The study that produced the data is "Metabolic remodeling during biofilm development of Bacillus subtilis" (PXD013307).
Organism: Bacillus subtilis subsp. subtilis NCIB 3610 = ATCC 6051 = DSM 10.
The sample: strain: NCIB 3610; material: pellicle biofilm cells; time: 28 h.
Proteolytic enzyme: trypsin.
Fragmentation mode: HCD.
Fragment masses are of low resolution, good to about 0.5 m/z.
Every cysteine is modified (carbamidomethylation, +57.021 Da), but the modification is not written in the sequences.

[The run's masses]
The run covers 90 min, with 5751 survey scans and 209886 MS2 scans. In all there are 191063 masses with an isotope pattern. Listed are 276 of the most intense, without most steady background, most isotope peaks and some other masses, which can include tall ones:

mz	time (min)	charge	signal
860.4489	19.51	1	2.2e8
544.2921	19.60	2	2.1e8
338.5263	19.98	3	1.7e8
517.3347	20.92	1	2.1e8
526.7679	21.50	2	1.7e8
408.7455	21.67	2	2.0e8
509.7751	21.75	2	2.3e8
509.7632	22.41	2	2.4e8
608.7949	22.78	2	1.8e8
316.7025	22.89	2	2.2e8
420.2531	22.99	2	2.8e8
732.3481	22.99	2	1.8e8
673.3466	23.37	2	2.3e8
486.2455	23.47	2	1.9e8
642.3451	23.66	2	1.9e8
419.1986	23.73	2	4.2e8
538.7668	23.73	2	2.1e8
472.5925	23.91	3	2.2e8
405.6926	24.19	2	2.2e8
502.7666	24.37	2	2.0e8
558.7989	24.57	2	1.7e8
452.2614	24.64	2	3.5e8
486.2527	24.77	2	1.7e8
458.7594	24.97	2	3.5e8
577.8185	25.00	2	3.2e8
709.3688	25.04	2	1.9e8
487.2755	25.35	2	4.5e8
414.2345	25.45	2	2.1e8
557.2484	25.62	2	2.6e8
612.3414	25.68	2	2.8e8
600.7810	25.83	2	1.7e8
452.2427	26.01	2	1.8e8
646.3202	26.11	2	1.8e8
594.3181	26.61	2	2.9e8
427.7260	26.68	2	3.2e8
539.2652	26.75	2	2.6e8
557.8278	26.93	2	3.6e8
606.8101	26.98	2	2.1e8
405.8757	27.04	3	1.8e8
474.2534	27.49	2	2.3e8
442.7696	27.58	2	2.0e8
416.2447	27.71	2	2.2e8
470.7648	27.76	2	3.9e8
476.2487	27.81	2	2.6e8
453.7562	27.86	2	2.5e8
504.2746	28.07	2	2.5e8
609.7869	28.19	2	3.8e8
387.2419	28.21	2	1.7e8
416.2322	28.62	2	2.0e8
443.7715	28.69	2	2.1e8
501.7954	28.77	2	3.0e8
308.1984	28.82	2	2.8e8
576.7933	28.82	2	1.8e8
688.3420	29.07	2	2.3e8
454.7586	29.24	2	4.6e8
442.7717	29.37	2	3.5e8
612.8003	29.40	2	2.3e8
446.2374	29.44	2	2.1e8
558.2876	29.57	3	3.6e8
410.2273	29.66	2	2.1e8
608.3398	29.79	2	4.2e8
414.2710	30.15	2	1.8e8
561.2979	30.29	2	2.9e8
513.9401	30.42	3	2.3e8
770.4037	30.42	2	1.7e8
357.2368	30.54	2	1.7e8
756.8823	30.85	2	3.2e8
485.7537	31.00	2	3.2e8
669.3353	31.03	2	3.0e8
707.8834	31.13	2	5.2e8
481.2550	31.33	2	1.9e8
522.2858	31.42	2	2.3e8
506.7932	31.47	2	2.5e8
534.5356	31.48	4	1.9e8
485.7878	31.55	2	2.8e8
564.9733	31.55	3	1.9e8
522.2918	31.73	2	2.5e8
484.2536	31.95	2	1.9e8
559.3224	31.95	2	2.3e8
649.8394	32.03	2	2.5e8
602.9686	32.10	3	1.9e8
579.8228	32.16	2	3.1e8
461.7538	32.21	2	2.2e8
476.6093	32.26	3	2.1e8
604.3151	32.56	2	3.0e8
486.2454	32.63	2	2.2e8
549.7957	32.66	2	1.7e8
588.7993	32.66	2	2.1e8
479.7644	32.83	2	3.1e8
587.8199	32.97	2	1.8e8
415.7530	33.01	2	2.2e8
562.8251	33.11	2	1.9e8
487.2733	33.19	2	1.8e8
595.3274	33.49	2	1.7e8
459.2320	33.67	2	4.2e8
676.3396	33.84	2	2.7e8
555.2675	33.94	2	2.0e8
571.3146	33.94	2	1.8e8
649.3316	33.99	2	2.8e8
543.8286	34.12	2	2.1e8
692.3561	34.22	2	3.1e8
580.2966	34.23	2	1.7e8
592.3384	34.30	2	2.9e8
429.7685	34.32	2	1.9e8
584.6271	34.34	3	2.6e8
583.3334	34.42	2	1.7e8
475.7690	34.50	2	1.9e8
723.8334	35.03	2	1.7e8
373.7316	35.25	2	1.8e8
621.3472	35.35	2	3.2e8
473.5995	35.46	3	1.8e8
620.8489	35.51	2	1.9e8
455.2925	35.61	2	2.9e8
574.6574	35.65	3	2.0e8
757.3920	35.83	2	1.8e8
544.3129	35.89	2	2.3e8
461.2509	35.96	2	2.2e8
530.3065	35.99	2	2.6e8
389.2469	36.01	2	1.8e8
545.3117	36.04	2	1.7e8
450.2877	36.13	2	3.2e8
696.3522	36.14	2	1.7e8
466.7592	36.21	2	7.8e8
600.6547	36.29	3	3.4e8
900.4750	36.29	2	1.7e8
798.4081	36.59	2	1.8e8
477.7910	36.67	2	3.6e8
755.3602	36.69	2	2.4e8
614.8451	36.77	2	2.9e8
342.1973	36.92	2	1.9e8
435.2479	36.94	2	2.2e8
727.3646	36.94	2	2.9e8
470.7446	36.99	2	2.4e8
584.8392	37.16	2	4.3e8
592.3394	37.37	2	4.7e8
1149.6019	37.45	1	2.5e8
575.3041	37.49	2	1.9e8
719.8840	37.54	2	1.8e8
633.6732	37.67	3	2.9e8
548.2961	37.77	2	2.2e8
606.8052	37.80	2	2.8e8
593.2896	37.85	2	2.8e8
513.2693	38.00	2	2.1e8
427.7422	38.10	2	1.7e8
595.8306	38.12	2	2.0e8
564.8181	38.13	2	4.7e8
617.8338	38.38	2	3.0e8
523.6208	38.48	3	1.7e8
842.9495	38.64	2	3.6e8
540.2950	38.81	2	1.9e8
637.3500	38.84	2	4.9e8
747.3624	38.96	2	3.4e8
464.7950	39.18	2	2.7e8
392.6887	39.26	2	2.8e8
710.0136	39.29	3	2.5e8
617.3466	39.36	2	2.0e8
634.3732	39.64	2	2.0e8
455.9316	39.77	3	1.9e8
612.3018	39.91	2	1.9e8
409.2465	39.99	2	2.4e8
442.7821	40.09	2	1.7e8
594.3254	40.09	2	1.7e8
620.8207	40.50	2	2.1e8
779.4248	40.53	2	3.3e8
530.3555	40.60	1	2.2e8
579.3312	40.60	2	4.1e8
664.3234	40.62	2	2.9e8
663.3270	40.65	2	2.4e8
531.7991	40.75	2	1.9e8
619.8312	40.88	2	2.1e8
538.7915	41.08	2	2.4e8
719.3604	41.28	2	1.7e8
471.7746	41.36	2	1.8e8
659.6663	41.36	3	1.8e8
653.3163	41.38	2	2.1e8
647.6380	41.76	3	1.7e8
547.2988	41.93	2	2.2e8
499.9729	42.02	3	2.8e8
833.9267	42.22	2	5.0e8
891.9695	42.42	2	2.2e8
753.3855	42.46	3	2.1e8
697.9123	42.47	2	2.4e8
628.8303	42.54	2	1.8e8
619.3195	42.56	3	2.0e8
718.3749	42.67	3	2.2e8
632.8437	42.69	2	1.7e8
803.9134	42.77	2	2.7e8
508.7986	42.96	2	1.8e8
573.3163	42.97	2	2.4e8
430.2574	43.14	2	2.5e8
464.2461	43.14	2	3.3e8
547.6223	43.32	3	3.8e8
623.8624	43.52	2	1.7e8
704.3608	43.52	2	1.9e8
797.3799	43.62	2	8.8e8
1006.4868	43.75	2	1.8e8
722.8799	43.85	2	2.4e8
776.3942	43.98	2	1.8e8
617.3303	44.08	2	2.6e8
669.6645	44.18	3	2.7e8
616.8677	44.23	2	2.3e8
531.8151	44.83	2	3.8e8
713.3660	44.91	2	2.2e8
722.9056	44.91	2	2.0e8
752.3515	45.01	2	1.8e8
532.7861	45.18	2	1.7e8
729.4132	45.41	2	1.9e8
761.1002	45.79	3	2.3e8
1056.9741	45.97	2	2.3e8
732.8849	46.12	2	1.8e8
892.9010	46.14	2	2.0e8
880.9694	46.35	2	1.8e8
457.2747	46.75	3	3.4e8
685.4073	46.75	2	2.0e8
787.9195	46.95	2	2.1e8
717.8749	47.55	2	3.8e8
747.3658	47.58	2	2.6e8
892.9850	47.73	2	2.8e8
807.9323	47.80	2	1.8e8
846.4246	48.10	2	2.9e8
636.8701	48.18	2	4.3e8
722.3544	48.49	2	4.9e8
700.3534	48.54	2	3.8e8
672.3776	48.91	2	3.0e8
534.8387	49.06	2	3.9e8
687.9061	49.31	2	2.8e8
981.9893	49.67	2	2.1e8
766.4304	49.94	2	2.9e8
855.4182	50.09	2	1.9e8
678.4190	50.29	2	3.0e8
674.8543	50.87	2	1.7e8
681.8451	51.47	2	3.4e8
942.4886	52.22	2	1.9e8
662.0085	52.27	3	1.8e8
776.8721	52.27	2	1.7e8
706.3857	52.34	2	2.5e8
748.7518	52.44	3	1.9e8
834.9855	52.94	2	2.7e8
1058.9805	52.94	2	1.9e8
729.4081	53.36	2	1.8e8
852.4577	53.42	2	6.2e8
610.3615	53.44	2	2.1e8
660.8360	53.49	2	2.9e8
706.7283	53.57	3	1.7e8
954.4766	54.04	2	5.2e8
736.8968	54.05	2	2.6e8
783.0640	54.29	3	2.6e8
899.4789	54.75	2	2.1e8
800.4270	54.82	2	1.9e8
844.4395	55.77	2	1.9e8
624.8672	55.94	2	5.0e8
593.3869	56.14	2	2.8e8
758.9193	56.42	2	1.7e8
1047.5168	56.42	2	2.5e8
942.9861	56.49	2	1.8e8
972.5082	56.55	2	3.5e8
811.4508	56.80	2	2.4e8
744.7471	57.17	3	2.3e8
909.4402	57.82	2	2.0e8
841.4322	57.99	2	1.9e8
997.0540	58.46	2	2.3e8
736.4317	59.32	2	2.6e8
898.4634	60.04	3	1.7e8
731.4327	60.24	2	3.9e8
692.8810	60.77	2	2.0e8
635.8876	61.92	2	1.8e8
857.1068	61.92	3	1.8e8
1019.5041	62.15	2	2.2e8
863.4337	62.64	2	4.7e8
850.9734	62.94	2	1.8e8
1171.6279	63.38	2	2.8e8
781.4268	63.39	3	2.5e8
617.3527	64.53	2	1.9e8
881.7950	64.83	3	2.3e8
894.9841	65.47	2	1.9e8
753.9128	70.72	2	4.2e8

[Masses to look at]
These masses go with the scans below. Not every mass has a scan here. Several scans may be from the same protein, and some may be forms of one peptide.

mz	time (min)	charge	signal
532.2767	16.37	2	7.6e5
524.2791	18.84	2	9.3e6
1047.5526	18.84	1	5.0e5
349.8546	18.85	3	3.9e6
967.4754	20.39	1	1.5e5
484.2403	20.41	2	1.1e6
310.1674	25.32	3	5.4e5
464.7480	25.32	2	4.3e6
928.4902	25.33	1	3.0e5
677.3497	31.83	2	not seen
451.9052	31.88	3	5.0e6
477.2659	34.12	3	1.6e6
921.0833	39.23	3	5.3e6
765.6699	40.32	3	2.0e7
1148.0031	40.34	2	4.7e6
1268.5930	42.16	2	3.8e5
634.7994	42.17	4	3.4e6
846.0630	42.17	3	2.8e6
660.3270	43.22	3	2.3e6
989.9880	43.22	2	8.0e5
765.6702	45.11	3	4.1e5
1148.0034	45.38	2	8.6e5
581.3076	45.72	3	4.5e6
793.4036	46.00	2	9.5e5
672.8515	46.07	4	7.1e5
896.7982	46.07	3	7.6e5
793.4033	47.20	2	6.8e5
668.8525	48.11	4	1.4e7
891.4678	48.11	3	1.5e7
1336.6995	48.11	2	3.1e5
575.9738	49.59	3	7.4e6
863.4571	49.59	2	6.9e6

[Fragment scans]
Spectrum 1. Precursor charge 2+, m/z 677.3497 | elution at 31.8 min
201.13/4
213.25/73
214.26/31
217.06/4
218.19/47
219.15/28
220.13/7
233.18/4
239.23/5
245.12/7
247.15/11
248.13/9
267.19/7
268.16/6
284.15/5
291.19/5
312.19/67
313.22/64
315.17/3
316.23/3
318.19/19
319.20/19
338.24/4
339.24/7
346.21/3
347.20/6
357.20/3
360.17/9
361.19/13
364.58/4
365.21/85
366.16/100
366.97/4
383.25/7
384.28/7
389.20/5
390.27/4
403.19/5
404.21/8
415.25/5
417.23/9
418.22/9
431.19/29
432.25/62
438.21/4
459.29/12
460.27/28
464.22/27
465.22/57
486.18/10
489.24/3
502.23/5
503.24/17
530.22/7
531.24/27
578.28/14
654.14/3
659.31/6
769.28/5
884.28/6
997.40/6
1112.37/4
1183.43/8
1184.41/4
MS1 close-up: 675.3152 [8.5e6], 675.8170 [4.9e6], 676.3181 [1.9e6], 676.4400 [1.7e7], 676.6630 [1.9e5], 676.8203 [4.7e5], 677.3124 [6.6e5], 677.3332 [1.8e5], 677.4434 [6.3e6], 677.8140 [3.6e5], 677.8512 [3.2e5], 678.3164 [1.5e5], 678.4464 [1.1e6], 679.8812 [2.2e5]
Matches: {"DELEQHLGTIAK": "about even, 40%", "something unlisted": "about even, 60%"}
From: Chaperone protein HtpG (htpG, P46208), if the peptide is right
Identified fragments:
* 432.25 = y4
* 218.19 = y2
* 361.19 = y7-H2O(2+)
* 459.29 = a4
* 245.12 = b2
* 415.25 = y4-NH3
* 201.13 = y2-NH3
* 217.06 = a2
* 489.24 = y5

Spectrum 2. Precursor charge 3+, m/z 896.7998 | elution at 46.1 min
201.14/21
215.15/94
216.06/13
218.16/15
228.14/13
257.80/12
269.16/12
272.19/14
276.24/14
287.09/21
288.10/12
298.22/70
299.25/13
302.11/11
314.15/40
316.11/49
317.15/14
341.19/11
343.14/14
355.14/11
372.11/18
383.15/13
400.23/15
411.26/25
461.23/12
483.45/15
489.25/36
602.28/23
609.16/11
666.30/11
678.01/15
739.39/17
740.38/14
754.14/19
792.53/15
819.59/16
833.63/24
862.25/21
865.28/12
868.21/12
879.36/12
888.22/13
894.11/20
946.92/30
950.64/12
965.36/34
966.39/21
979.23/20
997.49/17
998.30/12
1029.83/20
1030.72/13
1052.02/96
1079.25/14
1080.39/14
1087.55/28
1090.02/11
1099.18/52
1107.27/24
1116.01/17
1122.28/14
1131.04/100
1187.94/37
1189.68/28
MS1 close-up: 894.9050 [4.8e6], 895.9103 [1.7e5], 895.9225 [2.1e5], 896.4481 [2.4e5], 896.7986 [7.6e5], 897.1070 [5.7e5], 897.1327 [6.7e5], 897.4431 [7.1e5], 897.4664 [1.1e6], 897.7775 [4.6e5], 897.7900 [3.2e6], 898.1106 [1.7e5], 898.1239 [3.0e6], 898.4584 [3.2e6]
Matches: {"TLTISDTGIGM[Oxidation]TKDELEQHLGTIAK": "almost certain, 99%"}
From: Chaperone protein HtpG (htpG, P46208)
Identified fragments:
* 1131.04 = y21(2+)
* 215.15 = b2
* 298.22 = b3-H2O
* 316.11 = b3
* 314.15 = y3-NH3
* 489.25 = y5
* 411.26 = b4-H2O
* 602.28 = y6
* 201.14 = y2-NH3
* 894.11 = y16(2+)
* 1029.83 = y19(2+)
* 979.23 = y18(2+)
* 739.39 = y7
* 218.16 = y2
* 950.64 = y17(2+)
* 865.28 = y15(2+)

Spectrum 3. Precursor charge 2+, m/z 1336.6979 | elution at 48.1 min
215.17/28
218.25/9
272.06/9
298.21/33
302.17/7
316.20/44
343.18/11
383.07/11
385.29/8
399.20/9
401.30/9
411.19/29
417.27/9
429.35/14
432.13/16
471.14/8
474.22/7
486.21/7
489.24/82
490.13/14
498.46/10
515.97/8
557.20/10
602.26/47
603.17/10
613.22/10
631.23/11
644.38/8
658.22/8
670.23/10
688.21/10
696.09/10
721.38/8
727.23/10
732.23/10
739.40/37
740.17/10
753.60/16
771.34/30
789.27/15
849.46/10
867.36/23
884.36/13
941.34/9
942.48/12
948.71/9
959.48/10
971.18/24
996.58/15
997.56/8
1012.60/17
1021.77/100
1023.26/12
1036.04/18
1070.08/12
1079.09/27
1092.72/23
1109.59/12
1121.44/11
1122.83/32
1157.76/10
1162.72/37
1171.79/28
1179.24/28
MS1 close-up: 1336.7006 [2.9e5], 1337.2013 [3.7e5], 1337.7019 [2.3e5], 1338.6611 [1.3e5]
Against scan 2, the neutral mass is about 16.00 Da lighter. The peaks in common include scan 2's b2, b3, y2, y5, y6 and y7. Shifted by that mass, divided by the ion's charge: scan 2's y18(2+) to 971.18, y19(2+) to 1021.77, y21(2+) to 1122.83.
Matches: {"TLTISDTGIGMTKDELEQHLGTIAK": "almost certain, 99%"}
From: Chaperone protein HtpG (htpG, P46208)
Identified fragments:
* 1021.77 = y19(2+)
* 489.24 = y5
* 602.26 = y6
* 316.20 = b3
* 739.40 = y7
* 298.21 = b3-H2O
* 1122.83 = y21(2+)
* 771.34 = b8-H2O
* 411.19 = b4-H2O
* 1179.24 = y22(2+)
* 215.17 = b2
* 1079.09 = y20(2+)
* 971.18 = y18(2+)
* 867.36 = y8
* 432.13 = y4
* 789.27 = b8
* 996.58 = y9
* 490.13 = y5+i
* 429.35 = b4
* 884.36 = b9-H2O
* 1109.59 = y10
* 942.48 = y17(2+) or b10-NH3
* 631.23 = b6
* 603.17 = y6+i
* 732.23 = b7
* 959.48 = b10
* 613.22 = b6-H2O
* 849.46 = y8-H2O
* 218.25 = y2
* 401.30 = a4
* 941.34 = b10-H2O
* 721.38 = y7-H2O
* 471.14 = y5-H2O
* 997.56 = y9+i

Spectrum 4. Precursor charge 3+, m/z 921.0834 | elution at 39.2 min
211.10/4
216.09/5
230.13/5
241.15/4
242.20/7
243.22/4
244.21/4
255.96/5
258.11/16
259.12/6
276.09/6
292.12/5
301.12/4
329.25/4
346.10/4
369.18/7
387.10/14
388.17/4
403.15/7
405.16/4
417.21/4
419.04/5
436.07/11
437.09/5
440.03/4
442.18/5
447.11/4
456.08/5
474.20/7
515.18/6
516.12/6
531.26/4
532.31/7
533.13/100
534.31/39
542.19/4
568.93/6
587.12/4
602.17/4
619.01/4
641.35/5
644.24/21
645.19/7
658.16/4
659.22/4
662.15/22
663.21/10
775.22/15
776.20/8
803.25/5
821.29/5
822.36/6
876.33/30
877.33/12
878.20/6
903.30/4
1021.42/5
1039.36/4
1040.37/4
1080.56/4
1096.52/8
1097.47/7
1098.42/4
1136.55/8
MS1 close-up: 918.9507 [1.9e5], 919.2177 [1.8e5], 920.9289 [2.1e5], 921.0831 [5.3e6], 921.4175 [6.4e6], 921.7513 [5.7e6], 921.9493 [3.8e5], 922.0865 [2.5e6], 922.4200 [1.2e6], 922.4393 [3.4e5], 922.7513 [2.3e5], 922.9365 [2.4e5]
Matches: {"ALGSEEAYKWESAGADGYTIEPCEK": "almost certain, 99%"}
From: Chaperone protein HtpG (htpG, P46208)
Identified fragments:
* 533.13 = y4
* 534.31 = y4+i
* 876.33 = y7
* 662.15 = y5
* 644.24 = y5-H2O
* 258.11 = y2-H2O or y4-H2O(2+)
* 775.22 = y6
* 877.33 = y7+i
* 436.07 = y3
* 663.21 = y5+i
* 1096.52 = y9
* 776.20 = y6+i
* 1097.47 = y9+i
* 242.20 = b3
* 515.18 = y4-H2O
* 276.09 = y2
* 803.25 = b8-H2O
* 821.29 = b8
* 419.04 = y3-NH3
* 1021.42 = y8-H2O
* 329.25 = b4
* 658.16 = b7
* 301.12 = a4
* 1039.36 = y8
* 587.12 = b6

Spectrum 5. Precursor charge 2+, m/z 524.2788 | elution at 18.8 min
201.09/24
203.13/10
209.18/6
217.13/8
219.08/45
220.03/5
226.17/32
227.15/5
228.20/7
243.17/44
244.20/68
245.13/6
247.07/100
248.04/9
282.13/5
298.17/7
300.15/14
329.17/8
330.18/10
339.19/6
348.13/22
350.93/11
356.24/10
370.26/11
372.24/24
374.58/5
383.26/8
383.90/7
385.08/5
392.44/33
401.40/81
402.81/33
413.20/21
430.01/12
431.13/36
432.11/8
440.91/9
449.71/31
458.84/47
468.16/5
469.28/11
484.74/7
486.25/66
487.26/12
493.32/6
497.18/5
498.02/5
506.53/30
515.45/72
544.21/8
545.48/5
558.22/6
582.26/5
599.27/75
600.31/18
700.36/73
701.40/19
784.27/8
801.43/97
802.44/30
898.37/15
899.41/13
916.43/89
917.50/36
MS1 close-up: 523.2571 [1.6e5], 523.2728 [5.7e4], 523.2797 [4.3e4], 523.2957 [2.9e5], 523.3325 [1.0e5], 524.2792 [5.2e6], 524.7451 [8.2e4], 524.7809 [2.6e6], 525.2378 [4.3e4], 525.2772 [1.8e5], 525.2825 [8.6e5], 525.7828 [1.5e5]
Matches: {"MDTTINKPK": "almost certain, 99%"}
From: Chaperone protein HtpG (htpG, P46208)
Identified fragments:
* 247.07 = b2
* 801.43 = y7
* 916.43 = y8
* 401.40 = y7(2+)
* 599.27 = y5
* 700.36 = y6
* 515.45 = precursor-H2O(2+)
* 244.20 = y2
* 486.25 = y4
* 458.84 = y8(2+)
* 219.08 = a2
* 917.50 = y8+i
* 431.13 = b4-H2O
* 402.81 = b7(2+)
* 226.17 = y2-H2O
* 802.44 = y7+i
* 372.24 = y3
* 348.13 = b3
* 701.40 = y6+i
* 600.31 = y5+i
* 898.37 = y8-H2O
* 300.15 = y5(2+)
* 487.26 = y4+i
* 350.93 = y6(2+)
* 469.28 = y4-NH3
* 330.18 = b3-H2O
* 432.11 = b4-H2O+i
* 544.21 = b5-H2O
* 582.26 = y5-NH3

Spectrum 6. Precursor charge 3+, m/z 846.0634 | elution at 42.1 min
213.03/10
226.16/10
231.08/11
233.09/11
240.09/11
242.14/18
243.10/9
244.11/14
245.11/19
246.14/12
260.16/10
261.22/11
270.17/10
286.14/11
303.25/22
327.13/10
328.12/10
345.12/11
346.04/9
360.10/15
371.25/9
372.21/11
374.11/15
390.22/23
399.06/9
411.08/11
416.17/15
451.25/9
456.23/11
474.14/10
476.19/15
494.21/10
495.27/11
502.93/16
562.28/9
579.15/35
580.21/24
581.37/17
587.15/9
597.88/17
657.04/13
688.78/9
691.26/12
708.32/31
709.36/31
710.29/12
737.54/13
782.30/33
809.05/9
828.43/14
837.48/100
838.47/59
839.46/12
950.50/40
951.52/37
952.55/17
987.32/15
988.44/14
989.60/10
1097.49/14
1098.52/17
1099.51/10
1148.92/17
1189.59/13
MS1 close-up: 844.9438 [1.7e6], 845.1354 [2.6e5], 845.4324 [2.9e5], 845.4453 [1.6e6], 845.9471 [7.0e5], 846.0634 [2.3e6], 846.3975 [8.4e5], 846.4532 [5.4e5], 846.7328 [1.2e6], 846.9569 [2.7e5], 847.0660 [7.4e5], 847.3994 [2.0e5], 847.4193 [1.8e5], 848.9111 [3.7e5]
Matches: {"IKENTEDDSYDEFLEEYRLK": "almost certain, 99%"}
From: Chaperone protein HtpG (htpG, P46208)
Identified fragments:
* 837.48 = y6
* 838.47 = y6+i
* 950.50 = y7
* 579.15 = y4
* 708.32 = y5
* 242.14 = b2
* 416.17 = y3
* 1097.49 = y8
* 691.26 = y5-NH3
* 260.16 = y2
* 562.28 = y4-NH3
* 371.25 = b3

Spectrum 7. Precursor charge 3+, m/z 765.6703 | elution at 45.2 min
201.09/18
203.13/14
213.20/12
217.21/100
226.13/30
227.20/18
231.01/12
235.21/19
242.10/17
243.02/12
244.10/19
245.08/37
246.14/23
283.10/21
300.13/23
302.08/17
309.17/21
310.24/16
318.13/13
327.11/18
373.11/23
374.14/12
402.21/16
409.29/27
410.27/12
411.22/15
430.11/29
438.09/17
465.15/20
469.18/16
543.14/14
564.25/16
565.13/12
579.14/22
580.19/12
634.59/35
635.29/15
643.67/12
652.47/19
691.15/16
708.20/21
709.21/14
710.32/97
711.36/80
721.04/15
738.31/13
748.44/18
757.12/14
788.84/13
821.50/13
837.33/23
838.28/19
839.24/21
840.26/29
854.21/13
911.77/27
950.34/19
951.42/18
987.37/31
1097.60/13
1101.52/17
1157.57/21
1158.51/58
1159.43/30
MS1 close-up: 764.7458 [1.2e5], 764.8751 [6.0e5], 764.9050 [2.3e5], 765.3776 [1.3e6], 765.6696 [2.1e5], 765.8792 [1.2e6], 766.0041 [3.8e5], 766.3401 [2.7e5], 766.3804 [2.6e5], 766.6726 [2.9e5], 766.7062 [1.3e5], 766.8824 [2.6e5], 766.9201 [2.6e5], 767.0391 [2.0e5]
Against scan 6, the neutral mass is about 241.18 Da lighter. Recurring here: scan 6's y4, y5, y6, y7 and y8.
Matches: {"ENTEDDSYDEFLEEYRLK": "highly likely, 90%"}
From: Chaperone protein HtpG (htpG, P46208)
Identified fragments:
* 911.77 = y14(2+)
* 837.33 = y6
* 579.14 = y4
* 708.20 = y5
* 950.34 = y7
* 244.10 = b2
* 242.10 = y2-H2O
* 1097.60 = y8
* 854.21 = y13(2+)

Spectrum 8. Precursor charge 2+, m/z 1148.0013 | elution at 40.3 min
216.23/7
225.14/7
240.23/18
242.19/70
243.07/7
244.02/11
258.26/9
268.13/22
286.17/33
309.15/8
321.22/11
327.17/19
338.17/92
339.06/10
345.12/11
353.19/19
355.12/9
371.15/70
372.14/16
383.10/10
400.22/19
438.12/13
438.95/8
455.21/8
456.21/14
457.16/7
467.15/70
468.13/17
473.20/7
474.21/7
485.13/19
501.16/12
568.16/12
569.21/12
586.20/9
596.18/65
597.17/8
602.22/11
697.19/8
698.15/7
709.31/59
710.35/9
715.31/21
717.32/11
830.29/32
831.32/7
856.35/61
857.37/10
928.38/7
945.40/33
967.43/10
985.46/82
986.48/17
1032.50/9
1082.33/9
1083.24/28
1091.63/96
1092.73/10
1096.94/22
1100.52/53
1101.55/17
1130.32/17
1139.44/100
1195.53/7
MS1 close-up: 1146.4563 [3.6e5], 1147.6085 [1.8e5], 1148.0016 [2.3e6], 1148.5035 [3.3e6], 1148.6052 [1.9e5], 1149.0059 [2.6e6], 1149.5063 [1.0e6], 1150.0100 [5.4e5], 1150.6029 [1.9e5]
Relative to scan 6, the neutral mass is about 241.18 Da lighter. Shared peaks include scan 6's b2 and b3. Moved by the same mass: scan 6's y4 to 338.17 (y2 here), y5 to 467.15 (y3 here), y6 to 596.18 (y4 here), y7 to 709.31 (y5 here), y8 to 856.35 (y6 here).
Matches: {"IKENTEDDSYDEFLEEYR": "almost certain, 99%"}
From: Chaperone protein HtpG (htpG, P46208)
Identified fragments:
* 1091.63 = y17(2+)
* 338.17 = y2
* 985.46 = y7
* 242.19 = b2
* 467.15 = y3
* 371.15 = b3
* 596.18 = y4
* 856.35 = y6
* 709.31 = y5
* 1100.52 = y8
* 945.40 = b8
* 830.29 = b7
* 715.31 = b6
* 485.13 = b4
* 353.19 = b3-H2O
* 1101.55 = y8+i
* 986.48 = y7+i
* 372.14 = b3+i
* 568.16 = b5-H2O
* 967.43 = y7-H2O
* 857.37 = y6+i
* 710.35 = y5+i
* 1032.50 = b9
* 1082.33 = y8-H2O or y17-H2O(2+)
* 586.20 = b5
* 597.17 = y4+i
* 928.38 = b8-NH3
* 831.32 = b7+i
* 225.14 = b2-NH3
* 1195.53 = b10

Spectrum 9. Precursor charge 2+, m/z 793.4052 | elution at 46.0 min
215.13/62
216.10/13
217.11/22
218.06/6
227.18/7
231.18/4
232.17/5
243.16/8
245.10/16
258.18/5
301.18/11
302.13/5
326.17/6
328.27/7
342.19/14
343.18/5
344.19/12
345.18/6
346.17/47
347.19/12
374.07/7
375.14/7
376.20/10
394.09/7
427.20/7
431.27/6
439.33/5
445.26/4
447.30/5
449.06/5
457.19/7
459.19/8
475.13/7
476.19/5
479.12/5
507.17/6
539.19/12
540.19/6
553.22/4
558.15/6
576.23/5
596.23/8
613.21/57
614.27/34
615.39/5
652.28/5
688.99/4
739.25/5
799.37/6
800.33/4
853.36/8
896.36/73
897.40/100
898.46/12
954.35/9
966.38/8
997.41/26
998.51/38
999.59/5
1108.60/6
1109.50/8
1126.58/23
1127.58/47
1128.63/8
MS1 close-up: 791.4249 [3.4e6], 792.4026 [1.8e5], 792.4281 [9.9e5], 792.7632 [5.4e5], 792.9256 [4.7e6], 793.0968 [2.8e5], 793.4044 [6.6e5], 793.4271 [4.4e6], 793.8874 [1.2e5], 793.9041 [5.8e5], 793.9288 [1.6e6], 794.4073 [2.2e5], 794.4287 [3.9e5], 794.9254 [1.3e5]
Matches: {"LLDMM[Oxidation]INSIYTQK": "more likely than not, 75%", "LLDM[Oxidation]MINSIYTQK": "less likely, 15%"}
Same sequence; the site is what is uncertain.
From: Chaperone protein HtpG (htpG, P46208)
Identified fragments for the first candidate:
* 342.19 = b3
* 539.19 = y4
* 376.20 = y3
* 966.38 = y8
* 853.36 = y7
* 427.20 = y7(2+)
* 227.18 = b2
* 739.25 = y6
* 652.28 = y5
* 445.26 = a4

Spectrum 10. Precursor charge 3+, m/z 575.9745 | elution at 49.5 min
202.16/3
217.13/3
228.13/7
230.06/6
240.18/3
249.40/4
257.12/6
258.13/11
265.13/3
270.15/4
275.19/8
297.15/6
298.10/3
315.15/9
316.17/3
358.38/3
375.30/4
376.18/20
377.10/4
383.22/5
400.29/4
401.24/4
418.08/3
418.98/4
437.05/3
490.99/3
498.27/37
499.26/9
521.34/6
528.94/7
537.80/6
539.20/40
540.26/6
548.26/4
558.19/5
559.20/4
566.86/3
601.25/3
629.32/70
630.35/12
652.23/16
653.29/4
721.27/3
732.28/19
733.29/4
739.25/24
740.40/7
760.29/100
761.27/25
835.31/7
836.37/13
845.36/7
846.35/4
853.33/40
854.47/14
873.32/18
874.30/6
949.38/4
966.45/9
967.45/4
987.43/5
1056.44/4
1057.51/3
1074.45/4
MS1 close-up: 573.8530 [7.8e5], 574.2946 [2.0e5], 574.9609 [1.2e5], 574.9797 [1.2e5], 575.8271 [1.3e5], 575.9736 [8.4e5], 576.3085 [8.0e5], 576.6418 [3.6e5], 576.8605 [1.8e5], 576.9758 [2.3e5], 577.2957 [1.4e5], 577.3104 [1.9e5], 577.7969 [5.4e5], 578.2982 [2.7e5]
Matches: {"RLLDMMINSIYTQK": "almost certain, 99%"}
From: Chaperone protein HtpG (htpG, P46208)
Identified fragments:
* 760.29 = b6
* 629.32 = b5
* 853.33 = y7
* 539.20 = y4
* 498.27 = b4
* 761.27 = b6+i
* 739.25 = y6
* 376.18 = y3
* 732.28 = a6
* 873.32 = b7
* 652.23 = y5
* 854.47 = y7+i
* 836.37 = y7-NH3
* 630.35 = b5+i
* 258.13 = y2-NH3
* 499.26 = b4+i
* 966.45 = y8
* 315.15 = b5(2+)
* 275.19 = y2
* 740.40 = y6+i
* 835.31 = y7-H2O
* 874.30 = b7+i
* 540.26 = y4+i
* 537.80 = b9(2+)
* 257.12 = y2-H2O
* 987.43 = b8
* 383.22 = b3
* 949.38 = y8-NH3
* 270.15 = b2
* 1074.45 = b9
* 1056.44 = b9-H2O
* 377.10 = y3+i
* 653.29 = y5+i
* 967.45 = y8+i
* 721.27 = y6-H2O

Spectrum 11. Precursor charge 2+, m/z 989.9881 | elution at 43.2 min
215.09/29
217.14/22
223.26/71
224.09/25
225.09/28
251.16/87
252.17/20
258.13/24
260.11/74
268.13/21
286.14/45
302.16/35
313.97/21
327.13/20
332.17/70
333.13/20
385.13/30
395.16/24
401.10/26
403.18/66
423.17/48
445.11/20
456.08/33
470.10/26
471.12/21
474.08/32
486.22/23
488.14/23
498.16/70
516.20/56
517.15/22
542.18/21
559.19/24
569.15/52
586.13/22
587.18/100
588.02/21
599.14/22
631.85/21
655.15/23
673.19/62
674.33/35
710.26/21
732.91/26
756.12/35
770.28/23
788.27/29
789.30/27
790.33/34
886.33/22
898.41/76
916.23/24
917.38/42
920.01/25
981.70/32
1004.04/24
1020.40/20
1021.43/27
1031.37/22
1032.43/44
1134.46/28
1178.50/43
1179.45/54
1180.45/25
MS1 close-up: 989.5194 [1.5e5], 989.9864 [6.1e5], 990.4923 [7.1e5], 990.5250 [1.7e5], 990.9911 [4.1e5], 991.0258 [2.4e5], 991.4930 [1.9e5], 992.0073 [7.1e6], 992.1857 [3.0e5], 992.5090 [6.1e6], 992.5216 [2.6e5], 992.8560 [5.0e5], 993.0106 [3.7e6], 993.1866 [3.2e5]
Matches: {"ALTDDALTFDKDSYYIK": "almost certain, 99%"}
From: Chaperone protein HtpG (htpG, P46208)
Identified fragments:
* 587.18 = b6
* 898.41 = y7-H2O or y15(2+)
* 260.11 = y2
* 498.16 = b5-H2O
* 673.19 = y5
* 516.20 = b5
* 569.15 = b6-H2O
* 423.17 = y3
* 286.14 = b3
* 1178.50 = y9
* 674.33 = y5+i
* 790.33 = y13(2+)
* 788.27 = y6
* 401.10 = b4
* 559.19 = a6
* 258.13 = a3
* 770.28 = y6-H2O
* 488.14 = a5
* 517.15 = b5+i
* 1031.37 = y8
* 586.13 = y4
* 588.02 = b6+i
* 268.13 = b3-H2O

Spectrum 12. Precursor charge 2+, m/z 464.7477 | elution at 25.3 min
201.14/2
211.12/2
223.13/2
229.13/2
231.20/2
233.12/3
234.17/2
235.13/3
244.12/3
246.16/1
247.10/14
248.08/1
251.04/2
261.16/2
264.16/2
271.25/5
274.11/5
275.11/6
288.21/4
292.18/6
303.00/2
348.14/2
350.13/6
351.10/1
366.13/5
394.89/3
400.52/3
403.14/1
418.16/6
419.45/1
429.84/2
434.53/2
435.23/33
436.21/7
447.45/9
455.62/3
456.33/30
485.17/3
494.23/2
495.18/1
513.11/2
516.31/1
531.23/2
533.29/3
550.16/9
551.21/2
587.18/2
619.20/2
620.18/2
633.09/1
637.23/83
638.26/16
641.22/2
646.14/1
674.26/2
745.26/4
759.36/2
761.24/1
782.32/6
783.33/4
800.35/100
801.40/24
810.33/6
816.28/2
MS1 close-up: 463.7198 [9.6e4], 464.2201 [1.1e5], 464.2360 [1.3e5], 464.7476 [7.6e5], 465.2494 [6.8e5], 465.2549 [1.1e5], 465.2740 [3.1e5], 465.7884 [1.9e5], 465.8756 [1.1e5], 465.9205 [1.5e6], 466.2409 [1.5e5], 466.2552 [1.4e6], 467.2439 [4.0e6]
Matches: {"KYSDFIR": "almost certain, 99%"}
From: Chaperone protein HtpG (htpG, P46208)
Identified fragments:
* 800.35 = y6
* 637.23 = y5
* 435.23 = y3
* 801.40 = y6+i
* 638.26 = y5+i
* 550.16 = y4
* 436.21 = y3+i
* 418.16 = y3-NH3
* 292.18 = b2
* 275.11 = b2-NH3
* 782.32 = y6-H2O
* 274.11 = b2-H2O
* 288.21 = y2
* 533.29 = y4-NH3
* 619.20 = y5-H2O
* 264.16 = a2
* 494.23 = b4
* 551.21 = y4+i

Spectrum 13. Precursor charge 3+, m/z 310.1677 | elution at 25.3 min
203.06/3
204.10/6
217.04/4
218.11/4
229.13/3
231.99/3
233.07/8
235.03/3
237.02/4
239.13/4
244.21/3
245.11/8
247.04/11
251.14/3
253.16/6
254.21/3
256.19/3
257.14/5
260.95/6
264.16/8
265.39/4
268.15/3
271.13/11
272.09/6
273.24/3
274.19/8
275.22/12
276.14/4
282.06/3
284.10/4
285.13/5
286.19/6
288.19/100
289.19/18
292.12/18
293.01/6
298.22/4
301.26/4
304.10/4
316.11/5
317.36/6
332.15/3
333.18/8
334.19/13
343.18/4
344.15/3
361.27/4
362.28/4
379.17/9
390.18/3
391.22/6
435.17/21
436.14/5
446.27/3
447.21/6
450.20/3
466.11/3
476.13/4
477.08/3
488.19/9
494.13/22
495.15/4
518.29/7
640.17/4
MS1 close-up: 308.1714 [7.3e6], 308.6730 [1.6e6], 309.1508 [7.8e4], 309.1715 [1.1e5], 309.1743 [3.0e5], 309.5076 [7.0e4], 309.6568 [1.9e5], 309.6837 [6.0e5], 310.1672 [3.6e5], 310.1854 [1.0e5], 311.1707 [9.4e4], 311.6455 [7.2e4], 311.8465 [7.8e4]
The same neutral mass as scan 12, in a different charge state and at about the same time. The peaks in common include scan 12's b2, b4, y2 and y3.
Matches: {"KYSDFIR": "highly likely, 85%", "something unlisted": "less likely, 15%"}
From: Chaperone protein HtpG (htpG, P46208)
Identified fragments:
* 288.19 = y2
* 494.13 = b4
* 435.17 = y3
* 292.12 = b2
* 271.13 = y2-NH3
* 379.17 = b3
* 264.16 = a2
* 436.14 = y3+i
* 495.15 = b4+i

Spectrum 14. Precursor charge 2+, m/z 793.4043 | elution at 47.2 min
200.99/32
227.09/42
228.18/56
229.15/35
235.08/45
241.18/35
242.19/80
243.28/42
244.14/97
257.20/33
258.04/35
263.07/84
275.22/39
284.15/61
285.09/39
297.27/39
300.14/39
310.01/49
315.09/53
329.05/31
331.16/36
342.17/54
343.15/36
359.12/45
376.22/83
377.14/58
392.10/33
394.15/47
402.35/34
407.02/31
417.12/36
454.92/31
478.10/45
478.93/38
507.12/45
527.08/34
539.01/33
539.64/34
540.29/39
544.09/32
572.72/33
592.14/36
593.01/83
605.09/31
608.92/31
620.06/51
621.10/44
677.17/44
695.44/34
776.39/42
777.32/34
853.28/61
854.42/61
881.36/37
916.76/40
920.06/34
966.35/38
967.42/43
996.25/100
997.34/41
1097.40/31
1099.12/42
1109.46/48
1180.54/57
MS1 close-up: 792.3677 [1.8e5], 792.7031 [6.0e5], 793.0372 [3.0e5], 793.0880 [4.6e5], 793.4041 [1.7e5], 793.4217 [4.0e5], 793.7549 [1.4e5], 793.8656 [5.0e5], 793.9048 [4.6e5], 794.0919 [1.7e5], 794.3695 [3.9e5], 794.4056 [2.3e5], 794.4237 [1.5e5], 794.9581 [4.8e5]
Compared with scan 10, the neutral mass is about 140.11 Da lighter. Recurring here: that scan's y2, y3, y4, y7 and y8. Moved by the same mass: that scan's b6 to 620.06 (b5 here).
Matches: {"LLDM[Oxidation]MINSIYTQK": "about even, 60%", "LLDMM[Oxidation]INSIYTQK": "less likely, 35%"}
Same sequence; the site is what is uncertain.
From: Chaperone protein HtpG (htpG, P46208)
Identified fragments for the first candidate:
* 376.22 = y3
* 853.28 = y7
* 342.17 = b3
* 620.06 = b5
* 227.09 = b2
* 275.22 = y2
* 966.35 = y8
* 539.01 = y4
* 1097.40 = y9

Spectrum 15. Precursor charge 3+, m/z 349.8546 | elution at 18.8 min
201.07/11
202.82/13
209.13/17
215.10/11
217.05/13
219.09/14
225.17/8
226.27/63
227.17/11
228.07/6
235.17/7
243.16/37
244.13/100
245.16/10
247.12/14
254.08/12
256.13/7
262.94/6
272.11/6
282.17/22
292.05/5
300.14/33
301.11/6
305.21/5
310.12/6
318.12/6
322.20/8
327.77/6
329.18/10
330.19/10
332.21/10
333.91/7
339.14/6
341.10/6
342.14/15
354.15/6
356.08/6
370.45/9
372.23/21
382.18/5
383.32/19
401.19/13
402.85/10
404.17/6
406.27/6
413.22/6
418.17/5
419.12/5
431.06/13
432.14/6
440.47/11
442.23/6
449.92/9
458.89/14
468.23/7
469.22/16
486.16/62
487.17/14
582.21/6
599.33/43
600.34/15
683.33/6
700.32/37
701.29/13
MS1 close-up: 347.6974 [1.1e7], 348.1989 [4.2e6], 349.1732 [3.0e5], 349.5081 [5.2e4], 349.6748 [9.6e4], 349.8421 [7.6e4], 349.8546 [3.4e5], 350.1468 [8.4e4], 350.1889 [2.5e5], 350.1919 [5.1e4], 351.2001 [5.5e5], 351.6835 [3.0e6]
Same neutral mass as scan 5, at another charge and at about the same time. The peaks in common include that scan's y2, y3, y4, y5, y5(2+), y6, y7(2+) and y8(2+).
Matches: {"MDTTINKPK": "almost certain, 99%"}
From: Chaperone protein HtpG (htpG, P46208)
Identified fragments:
* 244.13 = y2
* 486.16 = y4
* 599.33 = y5
* 700.32 = y6
* 300.14 = y5(2+)
* 372.23 = y3
* 469.22 = y4-NH3
* 600.34 = y5+i
* 458.89 = y8(2+)
* 487.17 = y4+i
* 247.12 = b2
* 219.09 = a2
* 401.19 = y7(2+)
* 701.29 = y6+i
* 402.85 = b7(2+)
* 225.17 = b4(2+)

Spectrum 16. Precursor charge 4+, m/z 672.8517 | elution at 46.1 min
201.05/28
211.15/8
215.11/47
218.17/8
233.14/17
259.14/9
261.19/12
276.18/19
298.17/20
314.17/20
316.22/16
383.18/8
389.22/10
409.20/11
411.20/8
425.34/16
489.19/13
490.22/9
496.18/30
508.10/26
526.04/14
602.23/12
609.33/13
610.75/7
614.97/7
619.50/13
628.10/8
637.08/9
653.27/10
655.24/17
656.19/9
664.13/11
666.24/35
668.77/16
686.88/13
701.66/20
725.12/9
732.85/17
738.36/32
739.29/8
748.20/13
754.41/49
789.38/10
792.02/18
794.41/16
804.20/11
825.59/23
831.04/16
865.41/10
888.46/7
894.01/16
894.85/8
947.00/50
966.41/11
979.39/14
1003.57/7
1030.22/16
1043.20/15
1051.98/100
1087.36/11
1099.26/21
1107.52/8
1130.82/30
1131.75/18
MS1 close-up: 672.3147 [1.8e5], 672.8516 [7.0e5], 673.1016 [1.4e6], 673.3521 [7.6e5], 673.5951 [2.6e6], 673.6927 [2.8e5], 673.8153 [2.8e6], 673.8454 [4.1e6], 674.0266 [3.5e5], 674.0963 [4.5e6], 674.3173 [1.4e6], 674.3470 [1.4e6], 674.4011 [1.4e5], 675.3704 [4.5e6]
The same neutral mass as scan 2, in a different charge state and at about the same time. Shared peaks include scan 2's b2, b3, y2, y5, y6, y15(2+), y16(2+) and y21(2+).
Matches: {"TLTISDTGIGM[Oxidation]TKDELEQHLGTIAK": "almost certain, 99%"}
From: Chaperone protein HtpG (htpG, P46208)
Identified fragments:
* 754.41 = y21(3+)
* 215.11 = b2
* 1130.82 = y21(2+)
* 201.05 = y2-NH3
* 825.59 = y23(3+)
* 298.17 = b3-H2O
* 314.17 = y3-NH3
* 792.02 = y14(2+) or y22(3+)
* 316.22 = b3
* 894.01 = y16(2+)
* 686.88 = y19(3+)
* 489.19 = y5
* 602.23 = y6
* 1087.36 = y20(2+)
* 789.38 = b8
* 865.41 = y15(2+)
* 653.27 = y18(3+)
* 218.17 = y2
* 411.20 = b4-H2O

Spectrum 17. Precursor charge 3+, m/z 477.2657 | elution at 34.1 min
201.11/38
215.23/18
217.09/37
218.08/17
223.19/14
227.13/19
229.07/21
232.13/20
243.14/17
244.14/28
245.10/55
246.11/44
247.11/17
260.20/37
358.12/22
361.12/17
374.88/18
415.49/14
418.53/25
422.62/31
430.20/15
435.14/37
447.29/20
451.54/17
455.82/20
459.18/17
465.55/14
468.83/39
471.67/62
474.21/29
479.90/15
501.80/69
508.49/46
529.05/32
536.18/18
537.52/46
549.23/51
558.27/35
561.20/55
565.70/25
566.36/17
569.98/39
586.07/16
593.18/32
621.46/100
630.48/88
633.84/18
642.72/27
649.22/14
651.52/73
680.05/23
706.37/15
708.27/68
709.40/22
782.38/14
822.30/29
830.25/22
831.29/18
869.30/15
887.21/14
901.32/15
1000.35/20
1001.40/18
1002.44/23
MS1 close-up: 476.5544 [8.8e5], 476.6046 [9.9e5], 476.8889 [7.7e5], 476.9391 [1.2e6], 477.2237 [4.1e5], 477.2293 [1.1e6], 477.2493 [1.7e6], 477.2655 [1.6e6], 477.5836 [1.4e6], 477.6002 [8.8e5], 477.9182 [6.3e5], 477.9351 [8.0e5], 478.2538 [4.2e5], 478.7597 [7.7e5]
Matches: {"KYSDFIRYPIK": "more likely than not, 80%", "something unlisted": "less likely, 20%"}
From: Chaperone protein HtpG (htpG, P46208), if the peptide is right
Identified fragments:
* 651.52 = y10(2+)
* 471.67 = precursor-H2O(3+)
* 537.52 = b8(2+)
* 569.98 = y9(2+)
* 468.83 = y7(2+)
* 260.20 = y2
* 455.82 = b7(2+)
* 361.12 = b3-H2O
* 243.14 = y2-NH3
* 586.07 = b9(2+)

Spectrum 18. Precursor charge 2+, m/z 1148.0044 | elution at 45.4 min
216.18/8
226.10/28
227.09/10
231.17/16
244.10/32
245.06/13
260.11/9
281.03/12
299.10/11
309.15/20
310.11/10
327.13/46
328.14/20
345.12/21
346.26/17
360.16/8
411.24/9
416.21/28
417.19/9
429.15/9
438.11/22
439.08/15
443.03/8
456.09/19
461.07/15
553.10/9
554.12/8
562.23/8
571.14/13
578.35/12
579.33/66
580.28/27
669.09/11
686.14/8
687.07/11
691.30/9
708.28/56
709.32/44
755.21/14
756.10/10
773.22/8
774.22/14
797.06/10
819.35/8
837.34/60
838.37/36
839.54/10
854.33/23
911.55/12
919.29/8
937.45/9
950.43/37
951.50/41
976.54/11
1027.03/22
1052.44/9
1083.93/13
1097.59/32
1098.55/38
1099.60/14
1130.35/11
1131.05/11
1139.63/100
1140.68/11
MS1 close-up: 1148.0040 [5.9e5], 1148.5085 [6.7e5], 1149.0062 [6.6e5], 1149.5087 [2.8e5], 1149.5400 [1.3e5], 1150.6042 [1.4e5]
The same neutral mass as scan 7, at another charge and at about the same time. The peaks in common include scan 7's b2, y4, y5, y6, y7, y8 and y14(2+).
Matches: {"ENTEDDSYDEFLEEYRLK": "almost certain, 99%"}
From: Chaperone protein HtpG (htpG, P46208)
Identified fragments:
* 579.33 = y4
* 837.34 = y6
* 708.28 = y5
* 327.13 = b3-H2O
* 950.43 = y7
* 838.37 = y6+i
* 1097.59 = y8
* 244.10 = b2
* 416.21 = y3
* 226.10 = b2-H2O
* 580.28 = y4+i
* 345.12 = b3
* 456.09 = b4-H2O
* 774.22 = b7-NH3
* 571.14 = b5-H2O
* 911.55 = y14(2+)
* 687.07 = b6-NH3
* 260.11 = y2
* 691.30 = y5-NH3
* 417.19 = y3+i
* 686.14 = b6-H2O
* 773.22 = b7-H2O
* 562.23 = y4-NH3
* 819.35 = y6-H2O

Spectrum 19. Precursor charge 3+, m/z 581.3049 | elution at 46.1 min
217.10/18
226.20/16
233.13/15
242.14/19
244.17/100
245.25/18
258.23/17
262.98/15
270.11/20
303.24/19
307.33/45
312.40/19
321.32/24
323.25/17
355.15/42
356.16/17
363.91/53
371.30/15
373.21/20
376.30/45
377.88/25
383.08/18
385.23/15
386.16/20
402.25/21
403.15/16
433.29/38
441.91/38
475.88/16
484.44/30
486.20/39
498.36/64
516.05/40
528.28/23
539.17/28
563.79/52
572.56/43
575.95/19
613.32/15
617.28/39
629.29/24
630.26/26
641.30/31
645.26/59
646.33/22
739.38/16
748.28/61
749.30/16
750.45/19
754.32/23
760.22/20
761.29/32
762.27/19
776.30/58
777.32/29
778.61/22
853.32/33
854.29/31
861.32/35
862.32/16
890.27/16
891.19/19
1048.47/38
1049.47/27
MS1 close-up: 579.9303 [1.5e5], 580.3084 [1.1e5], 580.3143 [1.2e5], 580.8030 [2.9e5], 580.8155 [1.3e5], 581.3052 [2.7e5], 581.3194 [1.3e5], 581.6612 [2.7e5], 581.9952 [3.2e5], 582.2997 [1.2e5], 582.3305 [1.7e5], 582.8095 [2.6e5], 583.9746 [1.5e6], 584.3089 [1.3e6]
Compared with scan 10, the neutral mass is about 15.99 Da heavier. The peaks in common include scan 10's b2, b3, b4, y3, y4, y6 and y7. Moved by the same mass, divided by the ion's charge: scan 10's b5 to 645.26, b5(2+) to 323.25, b6 to 776.30.
Matches: {"RLLDM[Oxidation]MINSIYTQK": "more likely than not, 75%", "RLLDMM[Oxidation]INSIYTQK": "less likely, 25%"}
Same sequence; the site is what is uncertain.
From: Chaperone protein HtpG (htpG, P46208)
Identified fragments for the first candidate:
* 498.36 = b4
* 645.26 = b5
* 776.30 = b6
* 376.30 = y3
* 355.15 = a3
* 853.32 = y7
* 777.32 = b6+i
* 539.17 = y4
* 646.33 = b5+i
* 270.11 = b2
* 242.14 = a2
* 383.08 = b3
* 323.25 = b5(2+)
* 739.38 = y6

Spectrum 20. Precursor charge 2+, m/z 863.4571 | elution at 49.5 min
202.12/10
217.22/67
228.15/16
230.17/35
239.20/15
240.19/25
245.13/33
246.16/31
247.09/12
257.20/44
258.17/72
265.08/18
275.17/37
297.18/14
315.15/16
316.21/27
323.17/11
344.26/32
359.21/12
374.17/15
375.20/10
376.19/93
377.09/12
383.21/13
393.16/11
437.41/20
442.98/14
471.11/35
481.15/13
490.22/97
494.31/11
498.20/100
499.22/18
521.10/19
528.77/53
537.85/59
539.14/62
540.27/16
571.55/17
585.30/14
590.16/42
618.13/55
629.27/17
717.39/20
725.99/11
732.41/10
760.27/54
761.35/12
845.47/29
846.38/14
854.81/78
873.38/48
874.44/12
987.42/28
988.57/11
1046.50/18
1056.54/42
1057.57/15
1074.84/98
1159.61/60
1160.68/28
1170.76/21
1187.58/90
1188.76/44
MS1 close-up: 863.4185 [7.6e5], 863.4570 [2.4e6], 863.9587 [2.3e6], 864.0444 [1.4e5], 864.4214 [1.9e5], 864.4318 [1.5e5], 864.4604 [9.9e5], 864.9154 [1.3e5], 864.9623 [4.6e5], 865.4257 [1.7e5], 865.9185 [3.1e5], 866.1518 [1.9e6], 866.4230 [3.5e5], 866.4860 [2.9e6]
The same neutral mass as scan 10, in a different charge state and at about the same time. Recurring here: that scan's b5, b6, b7, b8, b9(2+), y2, y3 and y4.
Matches: {"RLLDMMINSIYTQK": "almost certain, 99%"}
From: Chaperone protein HtpG (htpG, P46208)
Identified fragments:
* 498.20 = b4
* 376.19 = y3
* 1187.58 = b10
* 539.14 = y4
* 537.85 = b9(2+)
* 760.27 = b6
* 873.38 = b7
* 1188.76 = b10+i
* 275.17 = y2
* 987.42 = b8
* 437.41 = b7(2+)
* 499.22 = b4+i
* 1046.50 = a9
* 629.27 = b5
* 540.27 = y4+i
* 383.21 = b3
* 481.15 = b4-NH3
* 359.21 = y3-NH3
* 874.44 = b7+i
* 761.35 = b6+i
* 377.09 = y3+i
* 494.31 = b8(2+)
* 988.57 = b8+i
* 732.41 = a6

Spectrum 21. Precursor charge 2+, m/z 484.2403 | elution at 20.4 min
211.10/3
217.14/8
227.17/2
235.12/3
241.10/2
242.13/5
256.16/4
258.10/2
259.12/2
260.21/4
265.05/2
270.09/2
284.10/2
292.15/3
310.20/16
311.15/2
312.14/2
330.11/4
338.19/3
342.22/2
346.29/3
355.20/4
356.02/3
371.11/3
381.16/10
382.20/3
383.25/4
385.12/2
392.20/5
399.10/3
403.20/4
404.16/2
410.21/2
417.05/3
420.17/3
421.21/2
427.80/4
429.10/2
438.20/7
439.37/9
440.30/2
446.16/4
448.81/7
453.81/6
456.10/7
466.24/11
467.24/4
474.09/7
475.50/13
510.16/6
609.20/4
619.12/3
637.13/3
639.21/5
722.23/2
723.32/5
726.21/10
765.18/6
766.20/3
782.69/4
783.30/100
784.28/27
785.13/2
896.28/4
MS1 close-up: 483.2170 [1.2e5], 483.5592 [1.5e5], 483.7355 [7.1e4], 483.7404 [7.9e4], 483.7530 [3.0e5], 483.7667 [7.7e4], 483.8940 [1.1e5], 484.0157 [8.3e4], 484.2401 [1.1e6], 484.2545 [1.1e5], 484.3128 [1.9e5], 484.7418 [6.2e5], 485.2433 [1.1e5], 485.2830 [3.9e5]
Matches: {"ALGSEEAYK": "almost certain, 99%"}
From: Chaperone protein HtpG (htpG, P46208)
Identified fragments:
* 783.30 = y7
* 784.28 = y7+i
* 310.20 = y2
* 475.50 = precursor-H2O(2+)
* 726.21 = y6
* 381.16 = y3
* 510.16 = y4
* 639.21 = y5
* 242.13 = b3
* 292.15 = y2-H2O
* 382.20 = y3+i

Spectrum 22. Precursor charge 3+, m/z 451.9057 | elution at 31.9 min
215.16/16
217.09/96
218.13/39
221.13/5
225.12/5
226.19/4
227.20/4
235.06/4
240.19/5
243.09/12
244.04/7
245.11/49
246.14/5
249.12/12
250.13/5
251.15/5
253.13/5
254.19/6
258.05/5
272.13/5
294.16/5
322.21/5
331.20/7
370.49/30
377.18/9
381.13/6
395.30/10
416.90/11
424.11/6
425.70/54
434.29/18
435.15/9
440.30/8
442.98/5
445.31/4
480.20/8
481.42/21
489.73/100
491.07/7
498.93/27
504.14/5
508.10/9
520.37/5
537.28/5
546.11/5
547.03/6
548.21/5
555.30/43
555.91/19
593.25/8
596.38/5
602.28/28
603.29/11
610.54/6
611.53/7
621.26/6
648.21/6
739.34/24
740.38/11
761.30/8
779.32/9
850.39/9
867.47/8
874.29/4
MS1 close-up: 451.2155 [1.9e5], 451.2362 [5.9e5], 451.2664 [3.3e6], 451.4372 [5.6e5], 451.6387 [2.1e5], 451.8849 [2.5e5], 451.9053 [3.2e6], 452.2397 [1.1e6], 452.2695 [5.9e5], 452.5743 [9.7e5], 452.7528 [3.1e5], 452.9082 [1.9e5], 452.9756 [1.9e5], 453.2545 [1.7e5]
Compared with scan 3, this peptide measures about 1318.69 Da lighter. The peaks in common include that scan's y6, y7 and y8.
Matches: {"DELEQHLGTIAK": "almost certain, 99%"}
From: Chaperone protein HtpG (htpG, P46208)
Identified fragments:
* 489.73 = y9-H2O(2+) or y5
* 217.09 = a2
* 245.11 = b2
* 555.30 = y10(2+)
* 370.49 = y7(2+)
* 602.28 = y6
* 498.93 = y9(2+)
* 739.34 = y7
* 434.29 = y8(2+)
* 740.38 = y7+i
* 603.29 = y6+i
* 867.47 = y8
* 331.20 = y3

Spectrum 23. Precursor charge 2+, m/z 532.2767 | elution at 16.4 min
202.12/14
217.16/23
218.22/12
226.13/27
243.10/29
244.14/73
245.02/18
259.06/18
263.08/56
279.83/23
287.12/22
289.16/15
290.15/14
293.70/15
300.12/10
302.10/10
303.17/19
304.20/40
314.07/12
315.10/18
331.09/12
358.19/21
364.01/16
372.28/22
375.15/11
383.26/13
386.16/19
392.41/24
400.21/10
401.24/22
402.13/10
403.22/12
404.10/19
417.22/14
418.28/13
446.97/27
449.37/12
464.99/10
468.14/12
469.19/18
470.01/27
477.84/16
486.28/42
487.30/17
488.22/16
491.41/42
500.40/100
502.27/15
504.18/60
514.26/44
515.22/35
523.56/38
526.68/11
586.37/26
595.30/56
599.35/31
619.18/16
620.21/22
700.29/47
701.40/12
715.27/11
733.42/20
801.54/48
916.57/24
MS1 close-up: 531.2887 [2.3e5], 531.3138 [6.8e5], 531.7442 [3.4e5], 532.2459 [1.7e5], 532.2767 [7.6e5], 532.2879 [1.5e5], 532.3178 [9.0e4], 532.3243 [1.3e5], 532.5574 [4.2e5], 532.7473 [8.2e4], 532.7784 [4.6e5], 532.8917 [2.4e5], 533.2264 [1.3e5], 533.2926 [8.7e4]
Relative to scan 5, the neutral mass is about 16.00 Da heavier. Recurring here: scan 5's y2, y3, y4, y5, y6, y7, y7(2+) and y8. Shifted by that mass: scan 5's b2 to 263.08, b3 to 364.01.
Matches: {"M[Oxidation]DTTINKPK": "almost certain, 99%"}
From: Chaperone protein HtpG (htpG, P46208)
Identified fragments:
* 244.14 = y2
* 263.08 = b2
* 801.54 = y7
* 700.29 = y6
* 486.28 = y4
* 523.56 = precursor-H2O(2+)
* 599.35 = y5
* 226.13 = y2-H2O
* 916.57 = y8
* 372.28 = y3
* 401.24 = y7(2+)
* 487.30 = y4+i
* 364.01 = b3
* 701.40 = y6+i

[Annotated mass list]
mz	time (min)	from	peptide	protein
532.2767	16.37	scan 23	M[Oxidation]DTTINKPK	htpG
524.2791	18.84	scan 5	MDTTINKPK	htpG
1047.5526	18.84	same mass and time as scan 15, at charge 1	MDTTINKPK	htpG
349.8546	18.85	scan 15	MDTTINKPK	htpG
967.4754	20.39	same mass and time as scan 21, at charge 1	ALGSEEAYK	htpG
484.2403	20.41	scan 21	ALGSEEAYK	htpG
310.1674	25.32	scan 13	KYSDFIR	htpG
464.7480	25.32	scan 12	KYSDFIR	htpG
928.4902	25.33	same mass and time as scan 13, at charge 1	KYSDFIR	htpG
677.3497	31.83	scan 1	DELEQHLGTIAK (only a guess)	htpG, if the peptide is right
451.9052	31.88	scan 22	DELEQHLGTIAK	htpG
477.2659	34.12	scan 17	KYSDFIRYPIK (uncertain)	htpG, if the peptide is right
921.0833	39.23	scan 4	ALGSEEAYKWESAGADGYTIEPCEK	htpG
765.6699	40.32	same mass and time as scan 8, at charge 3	IKENTEDDSYDEFLEEYR	htpG
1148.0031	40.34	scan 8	IKENTEDDSYDEFLEEYR	htpG
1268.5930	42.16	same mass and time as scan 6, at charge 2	IKENTEDDSYDEFLEEYRLK	htpG
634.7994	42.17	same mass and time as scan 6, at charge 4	IKENTEDDSYDEFLEEYRLK	htpG
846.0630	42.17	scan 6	IKENTEDDSYDEFLEEYRLK	htpG
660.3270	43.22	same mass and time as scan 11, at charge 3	ALTDDALTFDKDSYYIK	htpG
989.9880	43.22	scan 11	ALTDDALTFDKDSYYIK	htpG
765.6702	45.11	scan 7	ENTEDDSYDEFLEEYRLK	htpG
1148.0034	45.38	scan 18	ENTEDDSYDEFLEEYRLK	htpG
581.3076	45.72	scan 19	RLLDM[Oxidation]MINSIYTQK (site uncertain)	htpG
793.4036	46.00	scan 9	LLDMM[Oxidation]INSIYTQK (site uncertain)	htpG
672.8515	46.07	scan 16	TLTISDTGIGM[Oxidation]TKDELEQHLGTIAK	htpG
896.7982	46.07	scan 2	TLTISDTGIGM[Oxidation]TKDELEQHLGTIAK	htpG
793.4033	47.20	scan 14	LLDM[Oxidation]MINSIYTQK (site uncertain)	htpG
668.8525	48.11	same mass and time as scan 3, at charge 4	TLTISDTGIGMTKDELEQHLGTIAK	htpG
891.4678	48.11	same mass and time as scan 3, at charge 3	TLTISDTGIGMTKDELEQHLGTIAK	htpG
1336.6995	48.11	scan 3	TLTISDTGIGMTKDELEQHLGTIAK	htpG
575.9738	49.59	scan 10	RLLDMMINSIYTQK	htpG
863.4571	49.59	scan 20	RLLDMMINSIYTQK	htpG

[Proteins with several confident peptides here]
- Scans 2, 3, 4, 5, 6, 7, 8, 9, 10, 11, 12, 13, 14, 15, 16, 18, 19, 20, 21, 22 and 23: 12 peptides of Chaperone protein HtpG (htpG, P46208). These scans cover residues 12-25, 47-63, 72-96, 138-162, 173-192, 197-203 and 208-216 of its 626 residues. Scans 1 and 17 may belong here too.